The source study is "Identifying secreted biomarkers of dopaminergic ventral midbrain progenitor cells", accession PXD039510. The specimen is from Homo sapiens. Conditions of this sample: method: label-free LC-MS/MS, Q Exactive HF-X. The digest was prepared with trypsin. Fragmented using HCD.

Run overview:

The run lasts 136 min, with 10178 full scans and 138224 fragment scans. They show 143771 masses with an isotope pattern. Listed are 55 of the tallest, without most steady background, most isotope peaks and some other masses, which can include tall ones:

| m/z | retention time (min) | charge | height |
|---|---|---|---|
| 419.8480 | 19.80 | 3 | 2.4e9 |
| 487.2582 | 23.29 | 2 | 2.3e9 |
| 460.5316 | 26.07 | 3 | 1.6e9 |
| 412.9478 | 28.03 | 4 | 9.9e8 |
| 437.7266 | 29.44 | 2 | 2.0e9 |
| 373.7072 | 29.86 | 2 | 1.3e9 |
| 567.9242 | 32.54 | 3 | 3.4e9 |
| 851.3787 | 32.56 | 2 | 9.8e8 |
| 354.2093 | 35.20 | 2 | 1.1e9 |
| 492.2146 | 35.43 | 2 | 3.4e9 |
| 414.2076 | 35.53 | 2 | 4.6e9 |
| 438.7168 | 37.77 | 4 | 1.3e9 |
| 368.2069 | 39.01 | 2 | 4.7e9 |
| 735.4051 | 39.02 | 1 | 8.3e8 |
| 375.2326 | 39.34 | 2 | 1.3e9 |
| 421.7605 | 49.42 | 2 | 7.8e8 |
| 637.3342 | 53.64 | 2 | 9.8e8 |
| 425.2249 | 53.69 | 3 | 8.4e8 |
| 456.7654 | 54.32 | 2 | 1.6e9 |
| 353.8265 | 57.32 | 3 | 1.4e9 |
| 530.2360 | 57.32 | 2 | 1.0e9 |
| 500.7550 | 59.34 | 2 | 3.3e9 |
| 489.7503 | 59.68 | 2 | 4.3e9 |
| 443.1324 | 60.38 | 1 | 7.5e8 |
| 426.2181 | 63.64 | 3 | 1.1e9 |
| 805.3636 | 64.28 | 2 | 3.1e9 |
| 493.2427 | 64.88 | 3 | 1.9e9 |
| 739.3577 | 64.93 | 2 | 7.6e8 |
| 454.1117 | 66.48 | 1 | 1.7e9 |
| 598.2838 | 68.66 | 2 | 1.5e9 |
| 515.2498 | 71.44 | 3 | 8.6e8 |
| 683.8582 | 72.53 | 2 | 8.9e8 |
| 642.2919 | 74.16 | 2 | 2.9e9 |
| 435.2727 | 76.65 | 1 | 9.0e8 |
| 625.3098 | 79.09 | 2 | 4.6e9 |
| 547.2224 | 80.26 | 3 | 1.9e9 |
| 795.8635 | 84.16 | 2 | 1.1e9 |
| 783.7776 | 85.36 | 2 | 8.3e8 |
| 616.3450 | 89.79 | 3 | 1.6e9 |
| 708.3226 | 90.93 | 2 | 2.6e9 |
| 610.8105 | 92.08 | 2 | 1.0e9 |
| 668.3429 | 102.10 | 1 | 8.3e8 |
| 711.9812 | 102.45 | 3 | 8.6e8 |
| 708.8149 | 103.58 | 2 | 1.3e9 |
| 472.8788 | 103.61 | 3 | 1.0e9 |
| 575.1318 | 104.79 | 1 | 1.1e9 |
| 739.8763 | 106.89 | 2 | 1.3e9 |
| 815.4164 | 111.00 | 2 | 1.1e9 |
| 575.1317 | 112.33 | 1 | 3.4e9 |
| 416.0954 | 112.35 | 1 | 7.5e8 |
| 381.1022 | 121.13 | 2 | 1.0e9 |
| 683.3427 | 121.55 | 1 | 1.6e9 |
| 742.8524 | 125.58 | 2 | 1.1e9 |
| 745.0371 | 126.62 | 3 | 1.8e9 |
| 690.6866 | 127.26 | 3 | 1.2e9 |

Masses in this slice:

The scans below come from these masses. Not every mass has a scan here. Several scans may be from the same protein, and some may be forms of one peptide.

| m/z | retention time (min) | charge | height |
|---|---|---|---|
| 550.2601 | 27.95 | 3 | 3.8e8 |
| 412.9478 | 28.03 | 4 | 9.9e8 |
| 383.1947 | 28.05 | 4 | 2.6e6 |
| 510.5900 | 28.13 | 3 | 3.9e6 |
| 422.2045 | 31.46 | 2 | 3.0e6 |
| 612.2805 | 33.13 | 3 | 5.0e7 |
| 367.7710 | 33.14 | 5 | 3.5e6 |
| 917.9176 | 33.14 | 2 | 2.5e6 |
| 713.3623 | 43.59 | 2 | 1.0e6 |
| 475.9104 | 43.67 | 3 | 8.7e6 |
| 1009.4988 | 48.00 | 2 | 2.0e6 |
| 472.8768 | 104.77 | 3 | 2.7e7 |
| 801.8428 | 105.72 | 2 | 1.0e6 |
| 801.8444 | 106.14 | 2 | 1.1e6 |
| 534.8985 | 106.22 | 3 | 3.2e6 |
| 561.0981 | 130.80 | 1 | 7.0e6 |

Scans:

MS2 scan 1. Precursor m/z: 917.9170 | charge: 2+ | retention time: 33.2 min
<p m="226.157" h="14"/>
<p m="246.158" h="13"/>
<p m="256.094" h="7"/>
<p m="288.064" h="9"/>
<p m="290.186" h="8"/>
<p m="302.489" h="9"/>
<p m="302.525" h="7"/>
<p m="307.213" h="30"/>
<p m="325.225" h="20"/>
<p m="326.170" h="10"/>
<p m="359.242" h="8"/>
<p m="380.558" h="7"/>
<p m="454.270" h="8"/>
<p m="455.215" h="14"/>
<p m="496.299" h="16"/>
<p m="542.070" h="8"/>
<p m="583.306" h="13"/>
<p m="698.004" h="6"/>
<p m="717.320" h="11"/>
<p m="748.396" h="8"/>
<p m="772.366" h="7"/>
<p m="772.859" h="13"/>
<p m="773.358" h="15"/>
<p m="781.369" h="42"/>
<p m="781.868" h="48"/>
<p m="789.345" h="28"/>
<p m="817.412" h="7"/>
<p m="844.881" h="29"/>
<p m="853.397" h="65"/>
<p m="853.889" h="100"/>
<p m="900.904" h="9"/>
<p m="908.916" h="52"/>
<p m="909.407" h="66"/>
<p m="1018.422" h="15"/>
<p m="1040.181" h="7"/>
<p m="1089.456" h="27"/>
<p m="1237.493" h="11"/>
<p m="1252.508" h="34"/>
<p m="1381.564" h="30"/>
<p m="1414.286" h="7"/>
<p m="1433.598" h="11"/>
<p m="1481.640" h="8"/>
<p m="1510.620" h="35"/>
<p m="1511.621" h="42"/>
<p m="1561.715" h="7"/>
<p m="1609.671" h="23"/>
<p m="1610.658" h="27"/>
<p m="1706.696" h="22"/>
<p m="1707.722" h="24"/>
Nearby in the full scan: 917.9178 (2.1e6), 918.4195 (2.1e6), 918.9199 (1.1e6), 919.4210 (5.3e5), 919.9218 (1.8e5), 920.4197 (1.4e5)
Peak labels: 246.158 is y2 +AR | 359.242 is y3 +L | 496.299 is y4 +H | 1018.422 is y6 +NC[Glutathione] | 1089.456 is y7 +A | 1252.508 is y8 +Y | 1381.564 is y9 +E | 1510.620 is y10 +E | 1609.671 is y11 +V | 1706.696 is y12 +P | 226.157 is b2 +KP | 325.225 is b3 +V | 454.270 is b4 +E | 583.306 is b5 +E | 817.412 is b7 +YA | 307.213 is b3-H2O | 908.916 is parent-H2O^2 | 909.407 is parent-NH3^2 | 326.170 is PVE internal | 455.215 is PVEE internal | 1511.621 is y10 M+1
Plausible peptides:
- KPVEEYANC[Glutathione]HLAR [highly likely]

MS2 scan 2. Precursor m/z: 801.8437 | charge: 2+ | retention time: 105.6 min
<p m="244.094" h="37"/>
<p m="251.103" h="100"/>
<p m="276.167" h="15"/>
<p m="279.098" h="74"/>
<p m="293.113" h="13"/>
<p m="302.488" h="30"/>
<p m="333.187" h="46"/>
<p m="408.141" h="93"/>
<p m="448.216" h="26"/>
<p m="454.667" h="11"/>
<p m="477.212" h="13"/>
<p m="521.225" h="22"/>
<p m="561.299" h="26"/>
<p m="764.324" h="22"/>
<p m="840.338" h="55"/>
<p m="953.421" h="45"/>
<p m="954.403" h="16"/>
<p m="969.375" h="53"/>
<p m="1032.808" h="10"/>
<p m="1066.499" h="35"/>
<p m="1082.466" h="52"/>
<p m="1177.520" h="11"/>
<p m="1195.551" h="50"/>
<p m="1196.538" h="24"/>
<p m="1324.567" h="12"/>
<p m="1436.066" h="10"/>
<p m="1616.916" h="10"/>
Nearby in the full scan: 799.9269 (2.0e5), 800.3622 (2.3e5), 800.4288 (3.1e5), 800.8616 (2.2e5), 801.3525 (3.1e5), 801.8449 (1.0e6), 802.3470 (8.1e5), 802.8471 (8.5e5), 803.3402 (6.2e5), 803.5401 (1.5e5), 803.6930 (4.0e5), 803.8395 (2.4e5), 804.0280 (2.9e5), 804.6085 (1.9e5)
Peak labels: 276.167 is y2 +TR | 333.187 is y3 +G | 448.216 is y4 +D | 561.299 is y5 +L | 969.375 is y6 +C[Glutathione] | 1082.466 is y7 +L | 1195.551 is y8 +L | 279.098 is b2 +DY | 408.141 is b3 +E | 521.225 is b4 +L | 251.103 is a2 | 293.113 is YE internal
Plausible peptides:
- DYELLC[Glutathione]LDGTR [highly likely]

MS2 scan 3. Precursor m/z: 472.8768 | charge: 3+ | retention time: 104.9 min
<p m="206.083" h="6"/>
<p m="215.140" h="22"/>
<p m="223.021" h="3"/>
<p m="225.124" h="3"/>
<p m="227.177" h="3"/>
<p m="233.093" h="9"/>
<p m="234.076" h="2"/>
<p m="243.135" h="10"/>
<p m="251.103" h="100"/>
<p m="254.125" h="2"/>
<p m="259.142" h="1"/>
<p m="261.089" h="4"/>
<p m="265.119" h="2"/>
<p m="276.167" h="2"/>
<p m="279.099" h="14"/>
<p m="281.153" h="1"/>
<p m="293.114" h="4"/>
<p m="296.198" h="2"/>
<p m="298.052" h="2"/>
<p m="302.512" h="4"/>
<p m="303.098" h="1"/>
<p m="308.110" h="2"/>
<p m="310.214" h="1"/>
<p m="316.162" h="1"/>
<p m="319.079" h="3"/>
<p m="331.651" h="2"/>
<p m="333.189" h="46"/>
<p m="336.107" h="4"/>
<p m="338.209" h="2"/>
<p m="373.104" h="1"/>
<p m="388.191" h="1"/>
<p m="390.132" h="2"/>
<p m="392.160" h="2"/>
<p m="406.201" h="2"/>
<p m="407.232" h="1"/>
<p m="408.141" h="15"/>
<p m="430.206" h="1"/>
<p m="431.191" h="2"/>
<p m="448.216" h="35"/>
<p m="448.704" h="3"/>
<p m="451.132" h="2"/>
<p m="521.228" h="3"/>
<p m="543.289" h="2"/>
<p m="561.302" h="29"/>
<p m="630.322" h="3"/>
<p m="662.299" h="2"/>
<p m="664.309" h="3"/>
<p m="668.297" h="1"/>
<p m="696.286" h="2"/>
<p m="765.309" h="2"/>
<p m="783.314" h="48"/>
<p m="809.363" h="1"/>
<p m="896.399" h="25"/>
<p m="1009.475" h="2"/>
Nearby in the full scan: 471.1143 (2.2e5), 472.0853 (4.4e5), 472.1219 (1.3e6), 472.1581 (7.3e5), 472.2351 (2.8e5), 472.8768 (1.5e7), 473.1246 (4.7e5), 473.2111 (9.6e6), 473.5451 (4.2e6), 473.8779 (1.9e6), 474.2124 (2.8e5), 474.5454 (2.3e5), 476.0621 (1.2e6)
Relative to scan 2, the neutral mass is about 186.06 Da lighter. Shared peaks include scan 2's b2, b3, b4, y2, y3, y4 and y5. Shifted by that mass: that scan's y6 to 783.314, y7 to 896.399, y8 to 1009.475.
Peak labels: 276.167 is y2 +TR | 333.189 is y3 +G | 448.216 is y4 +D | 561.302 is y5 +L | 281.153 is y5^2 | 783.314 is y6 +C[Cysteinyl] | 392.160 is y6^2 | 896.399 is y7 +L | 448.704 is y7^2 | 1009.475 is y8 +L | 279.099 is b2 +DY | 408.141 is b3 +E | 521.228 is b4 +L | 259.142 is y2-NH3 | 316.162 is y3-NH3 | 430.206 is y4-H2O | 431.191 is y4-NH3 | 543.289 is y5-H2O | 765.309 is y6-H2O | 261.089 is b2-H2O | 390.132 is b3-H2O | 251.103 is a2 | 215.140 is EL-CO internal | 225.124 is EL-H2O internal | 227.177 is LL internal | 243.135 is EL internal | 265.119 is YE-CO internal | 293.114 is YE internal | 308.110 is LC[Cysteinyl]-CO internal | 336.107 is LC[Cysteinyl] internal | 388.191 is YEL-H2O internal | 406.201 is YEL internal | 451.132 is C[Cysteinyl]LD internal
Plausible peptides:
- DYELLC[Cysteinyl]LDGTR [highly likely]

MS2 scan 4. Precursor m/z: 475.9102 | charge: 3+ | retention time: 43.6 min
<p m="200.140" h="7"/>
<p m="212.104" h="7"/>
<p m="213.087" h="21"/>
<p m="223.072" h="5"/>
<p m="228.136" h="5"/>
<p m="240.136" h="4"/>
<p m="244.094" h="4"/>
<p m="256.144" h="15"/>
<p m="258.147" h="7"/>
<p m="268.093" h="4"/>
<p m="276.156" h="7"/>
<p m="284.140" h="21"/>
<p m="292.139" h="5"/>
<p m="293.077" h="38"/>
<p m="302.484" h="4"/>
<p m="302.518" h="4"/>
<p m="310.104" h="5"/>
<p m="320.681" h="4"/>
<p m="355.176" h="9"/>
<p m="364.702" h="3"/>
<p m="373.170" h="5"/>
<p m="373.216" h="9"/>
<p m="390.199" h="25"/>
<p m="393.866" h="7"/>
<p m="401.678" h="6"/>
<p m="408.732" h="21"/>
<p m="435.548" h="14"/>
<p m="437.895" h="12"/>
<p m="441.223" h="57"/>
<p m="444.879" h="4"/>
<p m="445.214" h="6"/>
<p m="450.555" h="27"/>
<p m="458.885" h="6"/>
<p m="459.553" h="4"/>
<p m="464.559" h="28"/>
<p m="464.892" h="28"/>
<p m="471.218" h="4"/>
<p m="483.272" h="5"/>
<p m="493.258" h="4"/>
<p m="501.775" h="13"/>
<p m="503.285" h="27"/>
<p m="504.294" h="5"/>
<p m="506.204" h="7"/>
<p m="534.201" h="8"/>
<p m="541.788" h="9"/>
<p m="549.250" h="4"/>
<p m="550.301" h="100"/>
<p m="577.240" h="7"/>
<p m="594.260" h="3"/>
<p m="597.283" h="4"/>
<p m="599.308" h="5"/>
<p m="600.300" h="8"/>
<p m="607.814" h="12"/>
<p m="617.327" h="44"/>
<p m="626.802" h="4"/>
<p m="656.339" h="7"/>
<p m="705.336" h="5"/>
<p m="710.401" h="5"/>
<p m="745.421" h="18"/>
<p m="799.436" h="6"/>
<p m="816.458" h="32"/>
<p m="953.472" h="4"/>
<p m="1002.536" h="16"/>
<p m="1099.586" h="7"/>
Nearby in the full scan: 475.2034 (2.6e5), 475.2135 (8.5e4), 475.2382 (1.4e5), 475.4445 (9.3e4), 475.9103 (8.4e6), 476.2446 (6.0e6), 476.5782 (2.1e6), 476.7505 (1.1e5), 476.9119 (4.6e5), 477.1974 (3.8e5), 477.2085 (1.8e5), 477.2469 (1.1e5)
Peak labels: 276.156 is y2 +EK | 390.199 is y3 +N | 503.285 is y4 +L | 617.327 is y5 +N | 745.421 is y6 +K | 373.216 is y6^2 | 816.458 is y7 +A | 408.732 is y7^2 | 1002.536 is y8 +W | 501.775 is y8^2 | 1099.586 is y9 +P | 550.301 is y9^2 | 607.814 is y10^2 +D | 656.339 is y11^2 +P | 437.895 is y11^3 | 212.104 is b2 +NP | 258.147 is y2-H2O | 373.170 is y3-NH3 | 600.300 is y5-NH3 | 364.702 is y6-NH3^2 | 799.436 is y7-NH3 | 493.258 is y8-NH3^2 | 541.788 is y9-NH3^2 | 310.104 is b3-NH3 | 200.140 is AK internal | 213.087 is PD internal | 228.136 is NL internal | 244.094 is NE internal | 256.144 is PW-CO internal | 284.140 is PW internal | 355.176 is PWA internal | 471.218 is NLNE internal | 483.272 is PWAK internal | 710.401 is PWAKNL internal
Plausible peptides:
- NPDPWAKNLNEK [almost certain]

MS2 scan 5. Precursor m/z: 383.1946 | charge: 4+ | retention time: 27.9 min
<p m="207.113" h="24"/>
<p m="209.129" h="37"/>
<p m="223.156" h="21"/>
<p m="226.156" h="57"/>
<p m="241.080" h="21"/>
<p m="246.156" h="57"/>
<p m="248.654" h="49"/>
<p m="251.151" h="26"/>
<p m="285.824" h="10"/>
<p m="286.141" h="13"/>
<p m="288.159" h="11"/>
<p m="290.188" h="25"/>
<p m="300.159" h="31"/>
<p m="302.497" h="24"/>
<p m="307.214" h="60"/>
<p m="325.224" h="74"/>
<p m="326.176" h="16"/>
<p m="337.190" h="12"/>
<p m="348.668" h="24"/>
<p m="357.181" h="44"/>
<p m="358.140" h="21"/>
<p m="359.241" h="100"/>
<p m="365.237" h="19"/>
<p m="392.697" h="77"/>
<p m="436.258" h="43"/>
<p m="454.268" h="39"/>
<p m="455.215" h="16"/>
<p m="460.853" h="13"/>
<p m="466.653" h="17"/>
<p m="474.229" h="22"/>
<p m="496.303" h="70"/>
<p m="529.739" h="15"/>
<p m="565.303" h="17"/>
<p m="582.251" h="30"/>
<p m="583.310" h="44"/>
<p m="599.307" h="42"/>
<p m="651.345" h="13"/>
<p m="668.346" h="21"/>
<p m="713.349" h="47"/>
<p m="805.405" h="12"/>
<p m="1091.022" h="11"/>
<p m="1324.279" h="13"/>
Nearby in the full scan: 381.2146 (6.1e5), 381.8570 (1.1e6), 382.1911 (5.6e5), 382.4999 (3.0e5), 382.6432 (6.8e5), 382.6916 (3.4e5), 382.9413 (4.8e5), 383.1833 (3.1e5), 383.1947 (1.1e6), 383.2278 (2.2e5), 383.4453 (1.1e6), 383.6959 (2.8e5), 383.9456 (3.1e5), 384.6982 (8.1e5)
Compared with scan 1, this peptide measures about 305.07 Da lighter. Shared peaks include that scan's b2, b3, b4, b5, y2, y3 and y4. Moved by the same mass: scan 1's y6 to 713.349.
Peak labels: 246.156 is y2 +AR | 359.241 is y3 +L | 496.303 is y4 +H | 248.654 is y4^2 | 599.307 is y5 +C | 300.159 is y5^2 | 713.349 is y6 +N | 357.181 is y6^2 | 392.697 is y7^2 +A | 474.229 is y8^2 +Y | 226.156 is b2 +KP | 325.224 is b3 +V | 454.268 is b4 +E | 583.310 is b5 +E | 348.668 is y6-NH3^2 | 209.129 is b2-NH3 | 307.214 is b3-H2O | 436.258 is b4-H2O | 565.303 is b5-H2O | 223.156 is HL-CO internal | 251.151 is HL internal | 455.215 is PVEE internal
Plausible peptides:
- KPVEEYANCHLAR [almost certain]

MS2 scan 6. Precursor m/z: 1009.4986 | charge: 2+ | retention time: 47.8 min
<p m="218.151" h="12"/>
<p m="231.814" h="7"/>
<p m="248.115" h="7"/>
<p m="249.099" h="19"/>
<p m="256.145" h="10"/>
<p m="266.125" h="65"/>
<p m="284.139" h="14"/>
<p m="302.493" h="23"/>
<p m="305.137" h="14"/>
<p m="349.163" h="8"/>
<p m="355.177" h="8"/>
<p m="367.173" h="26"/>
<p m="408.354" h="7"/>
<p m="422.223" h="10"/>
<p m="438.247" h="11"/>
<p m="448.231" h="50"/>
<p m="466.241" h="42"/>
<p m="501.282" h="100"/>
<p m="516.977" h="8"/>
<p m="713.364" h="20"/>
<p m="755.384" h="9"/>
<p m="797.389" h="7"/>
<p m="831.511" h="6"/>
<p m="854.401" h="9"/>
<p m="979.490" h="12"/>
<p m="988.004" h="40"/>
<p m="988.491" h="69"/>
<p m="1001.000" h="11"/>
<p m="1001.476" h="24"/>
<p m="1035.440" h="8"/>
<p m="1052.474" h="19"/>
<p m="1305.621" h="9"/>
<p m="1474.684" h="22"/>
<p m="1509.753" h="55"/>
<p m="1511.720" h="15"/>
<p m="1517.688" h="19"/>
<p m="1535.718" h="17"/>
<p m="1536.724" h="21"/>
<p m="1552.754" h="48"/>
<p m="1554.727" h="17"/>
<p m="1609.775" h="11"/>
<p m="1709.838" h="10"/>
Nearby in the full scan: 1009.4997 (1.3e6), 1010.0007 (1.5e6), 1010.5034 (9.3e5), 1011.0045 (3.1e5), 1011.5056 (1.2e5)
Peak labels: 218.151 is y2 +AK | 501.282 is y4 +PW | 713.364 is y6 +PD | 1552.754 is y14 | 266.125 is b2 +HQ | 367.173 is b3 +T | 466.241 is b4 +V | 1305.621 is b12 | 1535.718 is y14-NH3 | 248.115 is b2-H2O | 249.099 is b2-NH3 | 349.163 is b3-H2O | 448.231 is b4-H2O | 438.247 is a4 | 256.145 is PW-CO internal | 284.139 is PW internal | 355.177 is PWA internal | 1536.724 is y14-NH3 M+1
Plausible peptides:
- HQTVPQNTGGK[Carbamyl]NPDPWAK [about even]

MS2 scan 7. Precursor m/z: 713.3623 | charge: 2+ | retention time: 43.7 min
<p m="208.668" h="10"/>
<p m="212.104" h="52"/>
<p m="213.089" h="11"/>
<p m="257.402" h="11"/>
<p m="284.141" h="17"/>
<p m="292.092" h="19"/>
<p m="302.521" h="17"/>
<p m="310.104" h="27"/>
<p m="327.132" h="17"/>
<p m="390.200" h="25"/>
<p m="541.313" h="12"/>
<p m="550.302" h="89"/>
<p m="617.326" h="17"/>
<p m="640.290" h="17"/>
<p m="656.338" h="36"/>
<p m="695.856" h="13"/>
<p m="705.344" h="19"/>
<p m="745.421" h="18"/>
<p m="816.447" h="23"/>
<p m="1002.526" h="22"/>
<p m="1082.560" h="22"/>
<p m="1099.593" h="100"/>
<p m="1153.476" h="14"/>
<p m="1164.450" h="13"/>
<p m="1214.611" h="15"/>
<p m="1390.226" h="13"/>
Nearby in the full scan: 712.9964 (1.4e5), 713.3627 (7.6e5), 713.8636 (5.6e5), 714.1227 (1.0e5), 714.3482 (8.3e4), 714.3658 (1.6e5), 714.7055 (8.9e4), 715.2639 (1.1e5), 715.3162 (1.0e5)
Same neutral mass as scan 4, at another charge and at about the same time. The peaks in common include that scan's y3, y5, y6, y7, y8, y9, y9^2 and y11^2.
Peak labels: 390.200 is y3 +NEK | 617.326 is y5 +NL | 745.421 is y6 +K | 816.447 is y7 +A | 1002.526 is y8 +W | 1099.593 is y9 +P | 550.302 is y9^2 | 1214.611 is y10 +D | 656.338 is y11^2 +P | 212.104 is b2 +NP | 327.132 is b3 +D | 1082.560 is y9-NH3 | 310.104 is b3-NH3 | 213.089 is PD internal | 284.141 is PW internal
Plausible peptides:
- NPDPWAKNLNEK [almost certain]

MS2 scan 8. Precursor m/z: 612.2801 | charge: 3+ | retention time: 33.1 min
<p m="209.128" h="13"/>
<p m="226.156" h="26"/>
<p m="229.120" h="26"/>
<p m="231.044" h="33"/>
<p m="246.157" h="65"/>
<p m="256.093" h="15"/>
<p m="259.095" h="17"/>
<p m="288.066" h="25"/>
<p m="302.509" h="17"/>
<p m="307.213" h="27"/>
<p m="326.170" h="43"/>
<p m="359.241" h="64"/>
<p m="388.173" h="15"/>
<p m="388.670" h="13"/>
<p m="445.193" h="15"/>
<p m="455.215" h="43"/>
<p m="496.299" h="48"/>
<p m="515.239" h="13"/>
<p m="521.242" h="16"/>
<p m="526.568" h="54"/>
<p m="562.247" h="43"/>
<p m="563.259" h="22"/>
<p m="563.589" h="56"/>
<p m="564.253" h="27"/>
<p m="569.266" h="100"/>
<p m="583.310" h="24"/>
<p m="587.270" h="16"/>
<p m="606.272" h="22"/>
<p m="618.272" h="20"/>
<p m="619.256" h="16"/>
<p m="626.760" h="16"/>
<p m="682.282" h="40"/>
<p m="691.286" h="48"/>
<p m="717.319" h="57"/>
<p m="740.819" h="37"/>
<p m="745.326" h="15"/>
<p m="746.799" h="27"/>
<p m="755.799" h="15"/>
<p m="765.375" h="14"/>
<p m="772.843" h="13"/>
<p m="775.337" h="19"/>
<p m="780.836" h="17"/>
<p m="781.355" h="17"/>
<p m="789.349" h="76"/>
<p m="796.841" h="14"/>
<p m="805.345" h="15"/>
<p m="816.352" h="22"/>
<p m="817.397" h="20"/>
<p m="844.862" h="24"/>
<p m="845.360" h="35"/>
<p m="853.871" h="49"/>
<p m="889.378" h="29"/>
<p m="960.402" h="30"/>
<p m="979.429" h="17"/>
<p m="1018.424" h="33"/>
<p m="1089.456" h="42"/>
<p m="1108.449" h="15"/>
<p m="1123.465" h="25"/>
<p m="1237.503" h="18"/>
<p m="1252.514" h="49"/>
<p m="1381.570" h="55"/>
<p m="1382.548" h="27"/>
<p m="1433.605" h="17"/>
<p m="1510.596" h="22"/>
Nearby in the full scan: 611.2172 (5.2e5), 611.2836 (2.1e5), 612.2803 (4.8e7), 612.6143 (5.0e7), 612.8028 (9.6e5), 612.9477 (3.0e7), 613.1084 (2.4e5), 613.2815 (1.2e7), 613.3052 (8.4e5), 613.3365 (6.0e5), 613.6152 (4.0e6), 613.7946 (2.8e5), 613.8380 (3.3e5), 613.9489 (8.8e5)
The same neutral mass as scan 1, in a different charge state and at about the same time. Shared peaks include that scan's y2, y3, y4, y6, y7, y8, y9 and y10.
Peak labels: 246.157 is y2 +AR | 359.241 is y3 +L | 496.299 is y4 +H | 1018.424 is y6 +NC[Glutathione] | 1089.456 is y7 +A | 1252.514 is y8 +Y | 626.760 is y8^2 | 1381.570 is y9 +E | 691.286 is y9^2 | 1510.596 is y10 +E | 755.799 is y10^2 | 805.345 is y11^2 +V | 853.871 is y12^2 +P | 226.156 is b2 +KP | 583.310 is b5 +VEE | 817.397 is b7 +YA | 682.282 is y9-H2O^2 | 746.799 is y10-H2O^2 | 796.841 is y11-NH3^2 | 844.862 is y12-H2O^2 | 845.360 is y12-NH3^2 | 209.128 is b2-NH3 | 307.213 is b3-H2O | 606.272 is parent-H2O^3 | 229.120 is VE internal | 259.095 is EE internal | 326.170 is PVE internal | 455.215 is PVEE internal
Plausible peptides:
- KPVEEYANC[Glutathione]HLAR [highly likely]

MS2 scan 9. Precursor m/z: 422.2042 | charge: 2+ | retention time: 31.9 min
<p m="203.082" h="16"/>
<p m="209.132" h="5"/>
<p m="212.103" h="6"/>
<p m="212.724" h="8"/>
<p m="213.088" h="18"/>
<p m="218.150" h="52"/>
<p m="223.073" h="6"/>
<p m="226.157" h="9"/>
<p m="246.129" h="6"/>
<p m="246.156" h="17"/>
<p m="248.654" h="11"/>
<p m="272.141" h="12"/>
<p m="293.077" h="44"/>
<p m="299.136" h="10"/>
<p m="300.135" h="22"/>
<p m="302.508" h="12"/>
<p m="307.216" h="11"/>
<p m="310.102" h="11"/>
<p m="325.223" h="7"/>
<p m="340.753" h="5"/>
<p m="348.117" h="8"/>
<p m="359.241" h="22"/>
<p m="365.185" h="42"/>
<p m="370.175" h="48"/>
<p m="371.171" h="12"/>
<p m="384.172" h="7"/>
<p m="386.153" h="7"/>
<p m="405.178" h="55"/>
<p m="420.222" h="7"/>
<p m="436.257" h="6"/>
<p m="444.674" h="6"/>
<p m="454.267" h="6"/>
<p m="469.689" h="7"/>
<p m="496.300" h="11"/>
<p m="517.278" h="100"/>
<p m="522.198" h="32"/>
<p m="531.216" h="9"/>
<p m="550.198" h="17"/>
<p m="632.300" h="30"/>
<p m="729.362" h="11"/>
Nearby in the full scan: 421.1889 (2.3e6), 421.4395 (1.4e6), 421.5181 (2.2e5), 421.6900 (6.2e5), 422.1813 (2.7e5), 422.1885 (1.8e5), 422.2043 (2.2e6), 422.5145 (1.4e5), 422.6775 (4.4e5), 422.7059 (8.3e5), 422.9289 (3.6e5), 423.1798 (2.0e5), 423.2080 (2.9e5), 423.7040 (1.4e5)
Relative to scan 4, the neutral mass is about 582.31 Da lighter. Shared peaks include that scan's b2. Shifted by that mass, divided by the ion's charge: scan 4's y8 to 420.222 (y3 here), y9 to 517.278 (y4 here), y11^2 to 365.185 (y6^2 here).
Peak labels: 218.150 is y2 +AK | 420.222 is y3 +W[Oxidation] | 517.278 is y4 +P | 632.300 is y5 +D | 729.362 is y6 +P | 365.185 is y6^2 | 212.103 is b2 +NP | 310.102 is b3-NH3 | 299.136 is a3 | 371.171 is PW[Oxidation]A internal
Plausible peptides:
- NPDPW[Oxidation]AK [about even]
- NPDP[Oxidation]WAK [less likely]
Same sequence; the site is what is uncertain.

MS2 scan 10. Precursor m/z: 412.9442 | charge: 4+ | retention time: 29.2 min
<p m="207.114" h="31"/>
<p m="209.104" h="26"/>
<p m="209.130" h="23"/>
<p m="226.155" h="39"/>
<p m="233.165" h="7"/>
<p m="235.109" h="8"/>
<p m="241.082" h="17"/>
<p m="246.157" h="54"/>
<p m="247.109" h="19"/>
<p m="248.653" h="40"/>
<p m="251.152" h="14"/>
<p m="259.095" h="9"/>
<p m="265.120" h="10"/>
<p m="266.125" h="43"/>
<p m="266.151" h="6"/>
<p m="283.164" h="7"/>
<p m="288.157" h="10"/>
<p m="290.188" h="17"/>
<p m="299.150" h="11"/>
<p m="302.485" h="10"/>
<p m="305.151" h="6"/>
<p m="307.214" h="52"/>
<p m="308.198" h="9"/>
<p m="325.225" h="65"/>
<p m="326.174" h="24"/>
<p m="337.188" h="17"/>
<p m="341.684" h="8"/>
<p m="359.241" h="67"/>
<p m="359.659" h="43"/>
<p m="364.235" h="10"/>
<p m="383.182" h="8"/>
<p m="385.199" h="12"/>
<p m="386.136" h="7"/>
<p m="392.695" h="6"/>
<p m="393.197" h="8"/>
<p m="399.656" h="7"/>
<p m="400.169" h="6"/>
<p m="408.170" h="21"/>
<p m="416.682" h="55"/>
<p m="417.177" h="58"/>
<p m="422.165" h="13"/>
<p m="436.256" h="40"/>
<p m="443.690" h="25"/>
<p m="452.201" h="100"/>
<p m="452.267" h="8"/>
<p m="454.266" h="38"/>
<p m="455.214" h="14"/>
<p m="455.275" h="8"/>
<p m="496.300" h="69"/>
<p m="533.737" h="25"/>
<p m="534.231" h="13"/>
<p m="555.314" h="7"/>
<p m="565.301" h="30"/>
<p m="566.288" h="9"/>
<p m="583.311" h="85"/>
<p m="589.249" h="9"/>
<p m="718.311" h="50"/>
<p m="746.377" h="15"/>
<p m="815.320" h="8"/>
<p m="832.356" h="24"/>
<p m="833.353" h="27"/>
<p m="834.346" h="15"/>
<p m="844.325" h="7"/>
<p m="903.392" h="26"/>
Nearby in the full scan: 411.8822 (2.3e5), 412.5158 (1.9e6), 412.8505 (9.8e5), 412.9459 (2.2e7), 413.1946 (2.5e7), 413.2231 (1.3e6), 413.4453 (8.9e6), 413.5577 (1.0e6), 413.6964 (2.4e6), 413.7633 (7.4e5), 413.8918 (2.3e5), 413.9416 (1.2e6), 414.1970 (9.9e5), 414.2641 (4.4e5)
Relative to scan 5, the neutral mass is about 119.00 Da heavier. Shared peaks include that scan's b2, b3, b4, b5, y2, y3, y4 and y4^2. Shifted by that mass, divided by the ion's charge: scan 5's y5 to 718.311, y5^2 to 359.659, y6 to 832.356, y6^2 to 416.682, y7^2 to 452.201.
Peak labels: 246.157 is y2 +AR | 359.241 is y3 +L | 496.300 is y4 +H | 248.653 is y4^2 | 718.311 is y5 +C[Cysteinyl] | 359.659 is y5^2 | 832.356 is y6 +N | 416.682 is y6^2 | 903.392 is y7 +A | 452.201 is y7^2 | 533.737 is y8^2 +Y | 226.155 is b2 +KP | 325.225 is b3 +V | 454.266 is b4 +E | 583.311 is b5 +E | 746.377 is b6 +Y | 408.170 is y6-NH3^2 | 443.690 is y7-NH3^2 | 589.249 is y9-H2O^2 | 209.130 is b2-NH3 | 307.214 is b3-H2O | 308.198 is b3-NH3 | 436.256 is b4-H2O | 565.301 is b5-H2O | 566.288 is b5-NH3 | 555.314 is a5 | 207.114 is YA-CO internal | 235.109 is YA internal | 241.082 is EE-H2O internal | 251.152 is HL internal | 259.095 is EE internal | 326.174 is PVE internal | 455.214 is PVEE internal
Plausible peptides:
- KPVEEYANC[Cysteinyl]HLAR [highly likely]

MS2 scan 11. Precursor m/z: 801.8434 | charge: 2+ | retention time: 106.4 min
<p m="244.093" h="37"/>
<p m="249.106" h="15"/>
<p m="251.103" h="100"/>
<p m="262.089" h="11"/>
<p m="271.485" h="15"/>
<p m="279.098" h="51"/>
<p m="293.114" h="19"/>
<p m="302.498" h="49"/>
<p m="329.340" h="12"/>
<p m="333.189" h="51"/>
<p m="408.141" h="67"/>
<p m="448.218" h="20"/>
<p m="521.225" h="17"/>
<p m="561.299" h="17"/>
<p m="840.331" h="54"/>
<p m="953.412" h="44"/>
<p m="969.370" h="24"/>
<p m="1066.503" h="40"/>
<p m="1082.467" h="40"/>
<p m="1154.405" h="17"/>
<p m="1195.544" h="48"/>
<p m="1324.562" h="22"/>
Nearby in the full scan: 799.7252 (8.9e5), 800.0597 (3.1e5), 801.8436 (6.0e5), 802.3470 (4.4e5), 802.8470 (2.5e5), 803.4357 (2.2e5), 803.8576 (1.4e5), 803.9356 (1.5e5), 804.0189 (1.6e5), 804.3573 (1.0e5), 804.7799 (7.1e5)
The same precursor as scan 2. Recurring here: that scan's b3, b4, y3, y4, y5, y6, y7 and y8.
Peak labels: 333.189 is y3 +GTR | 448.218 is y4 +D | 561.299 is y5 +L | 969.370 is y6 +C[Glutathione] | 1082.467 is y7 +L | 1195.544 is y8 +L | 279.098 is b2 +DY | 408.141 is b3 +E | 521.225 is b4 +L | 251.103 is a2 | 293.114 is YE internal
Plausible peptides:
- DYELLC[Glutathione]LDGTR [highly likely]

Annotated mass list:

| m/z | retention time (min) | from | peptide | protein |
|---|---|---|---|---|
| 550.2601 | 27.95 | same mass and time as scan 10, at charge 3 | KPVEEYANC[Cysteinyl]HLAR | TF |
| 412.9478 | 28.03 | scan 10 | KPVEEYANC[Cysteinyl]HLAR | TF |
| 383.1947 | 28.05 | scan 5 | KPVEEYANCHLAR | TF |
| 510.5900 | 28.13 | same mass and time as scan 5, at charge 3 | KPVEEYANCHLAR | TF |
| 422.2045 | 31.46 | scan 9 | NPDPW[Oxidation]AK (uncertain) | TF, if the peptide is right |
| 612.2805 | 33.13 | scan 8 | KPVEEYANC[Glutathione]HLAR | TF |
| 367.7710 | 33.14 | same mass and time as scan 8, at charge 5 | KPVEEYANC[Glutathione]HLAR | TF |
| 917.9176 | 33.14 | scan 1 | KPVEEYANC[Glutathione]HLAR | TF |
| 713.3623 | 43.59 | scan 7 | NPDPWAKNLNEK | TF |
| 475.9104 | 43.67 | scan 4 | NPDPWAKNLNEK | TF |
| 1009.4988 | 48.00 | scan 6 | HQTVPQNTGGK[Carbamyl]NPDPWAK (only a guess) | TF, if the peptide is right |
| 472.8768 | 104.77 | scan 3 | DYELLC[Cysteinyl]LDGTR | TF |
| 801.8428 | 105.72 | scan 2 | DYELLC[Glutathione]LDGTR | TF |
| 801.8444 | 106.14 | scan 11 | DYELLC[Glutathione]LDGTR | TF |
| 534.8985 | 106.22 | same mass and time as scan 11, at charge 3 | DYELLC[Glutathione]LDGTR | TF |
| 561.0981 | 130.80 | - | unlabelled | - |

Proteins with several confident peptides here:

- Scans 1, 2, 3, 4, 5, 7, 8, 10 and 11: 3 peptides of Serotransferrin (TF, P02787). These scans cover residues 565-600 of its 698 residues. Scans 6 and 9 may belong here too.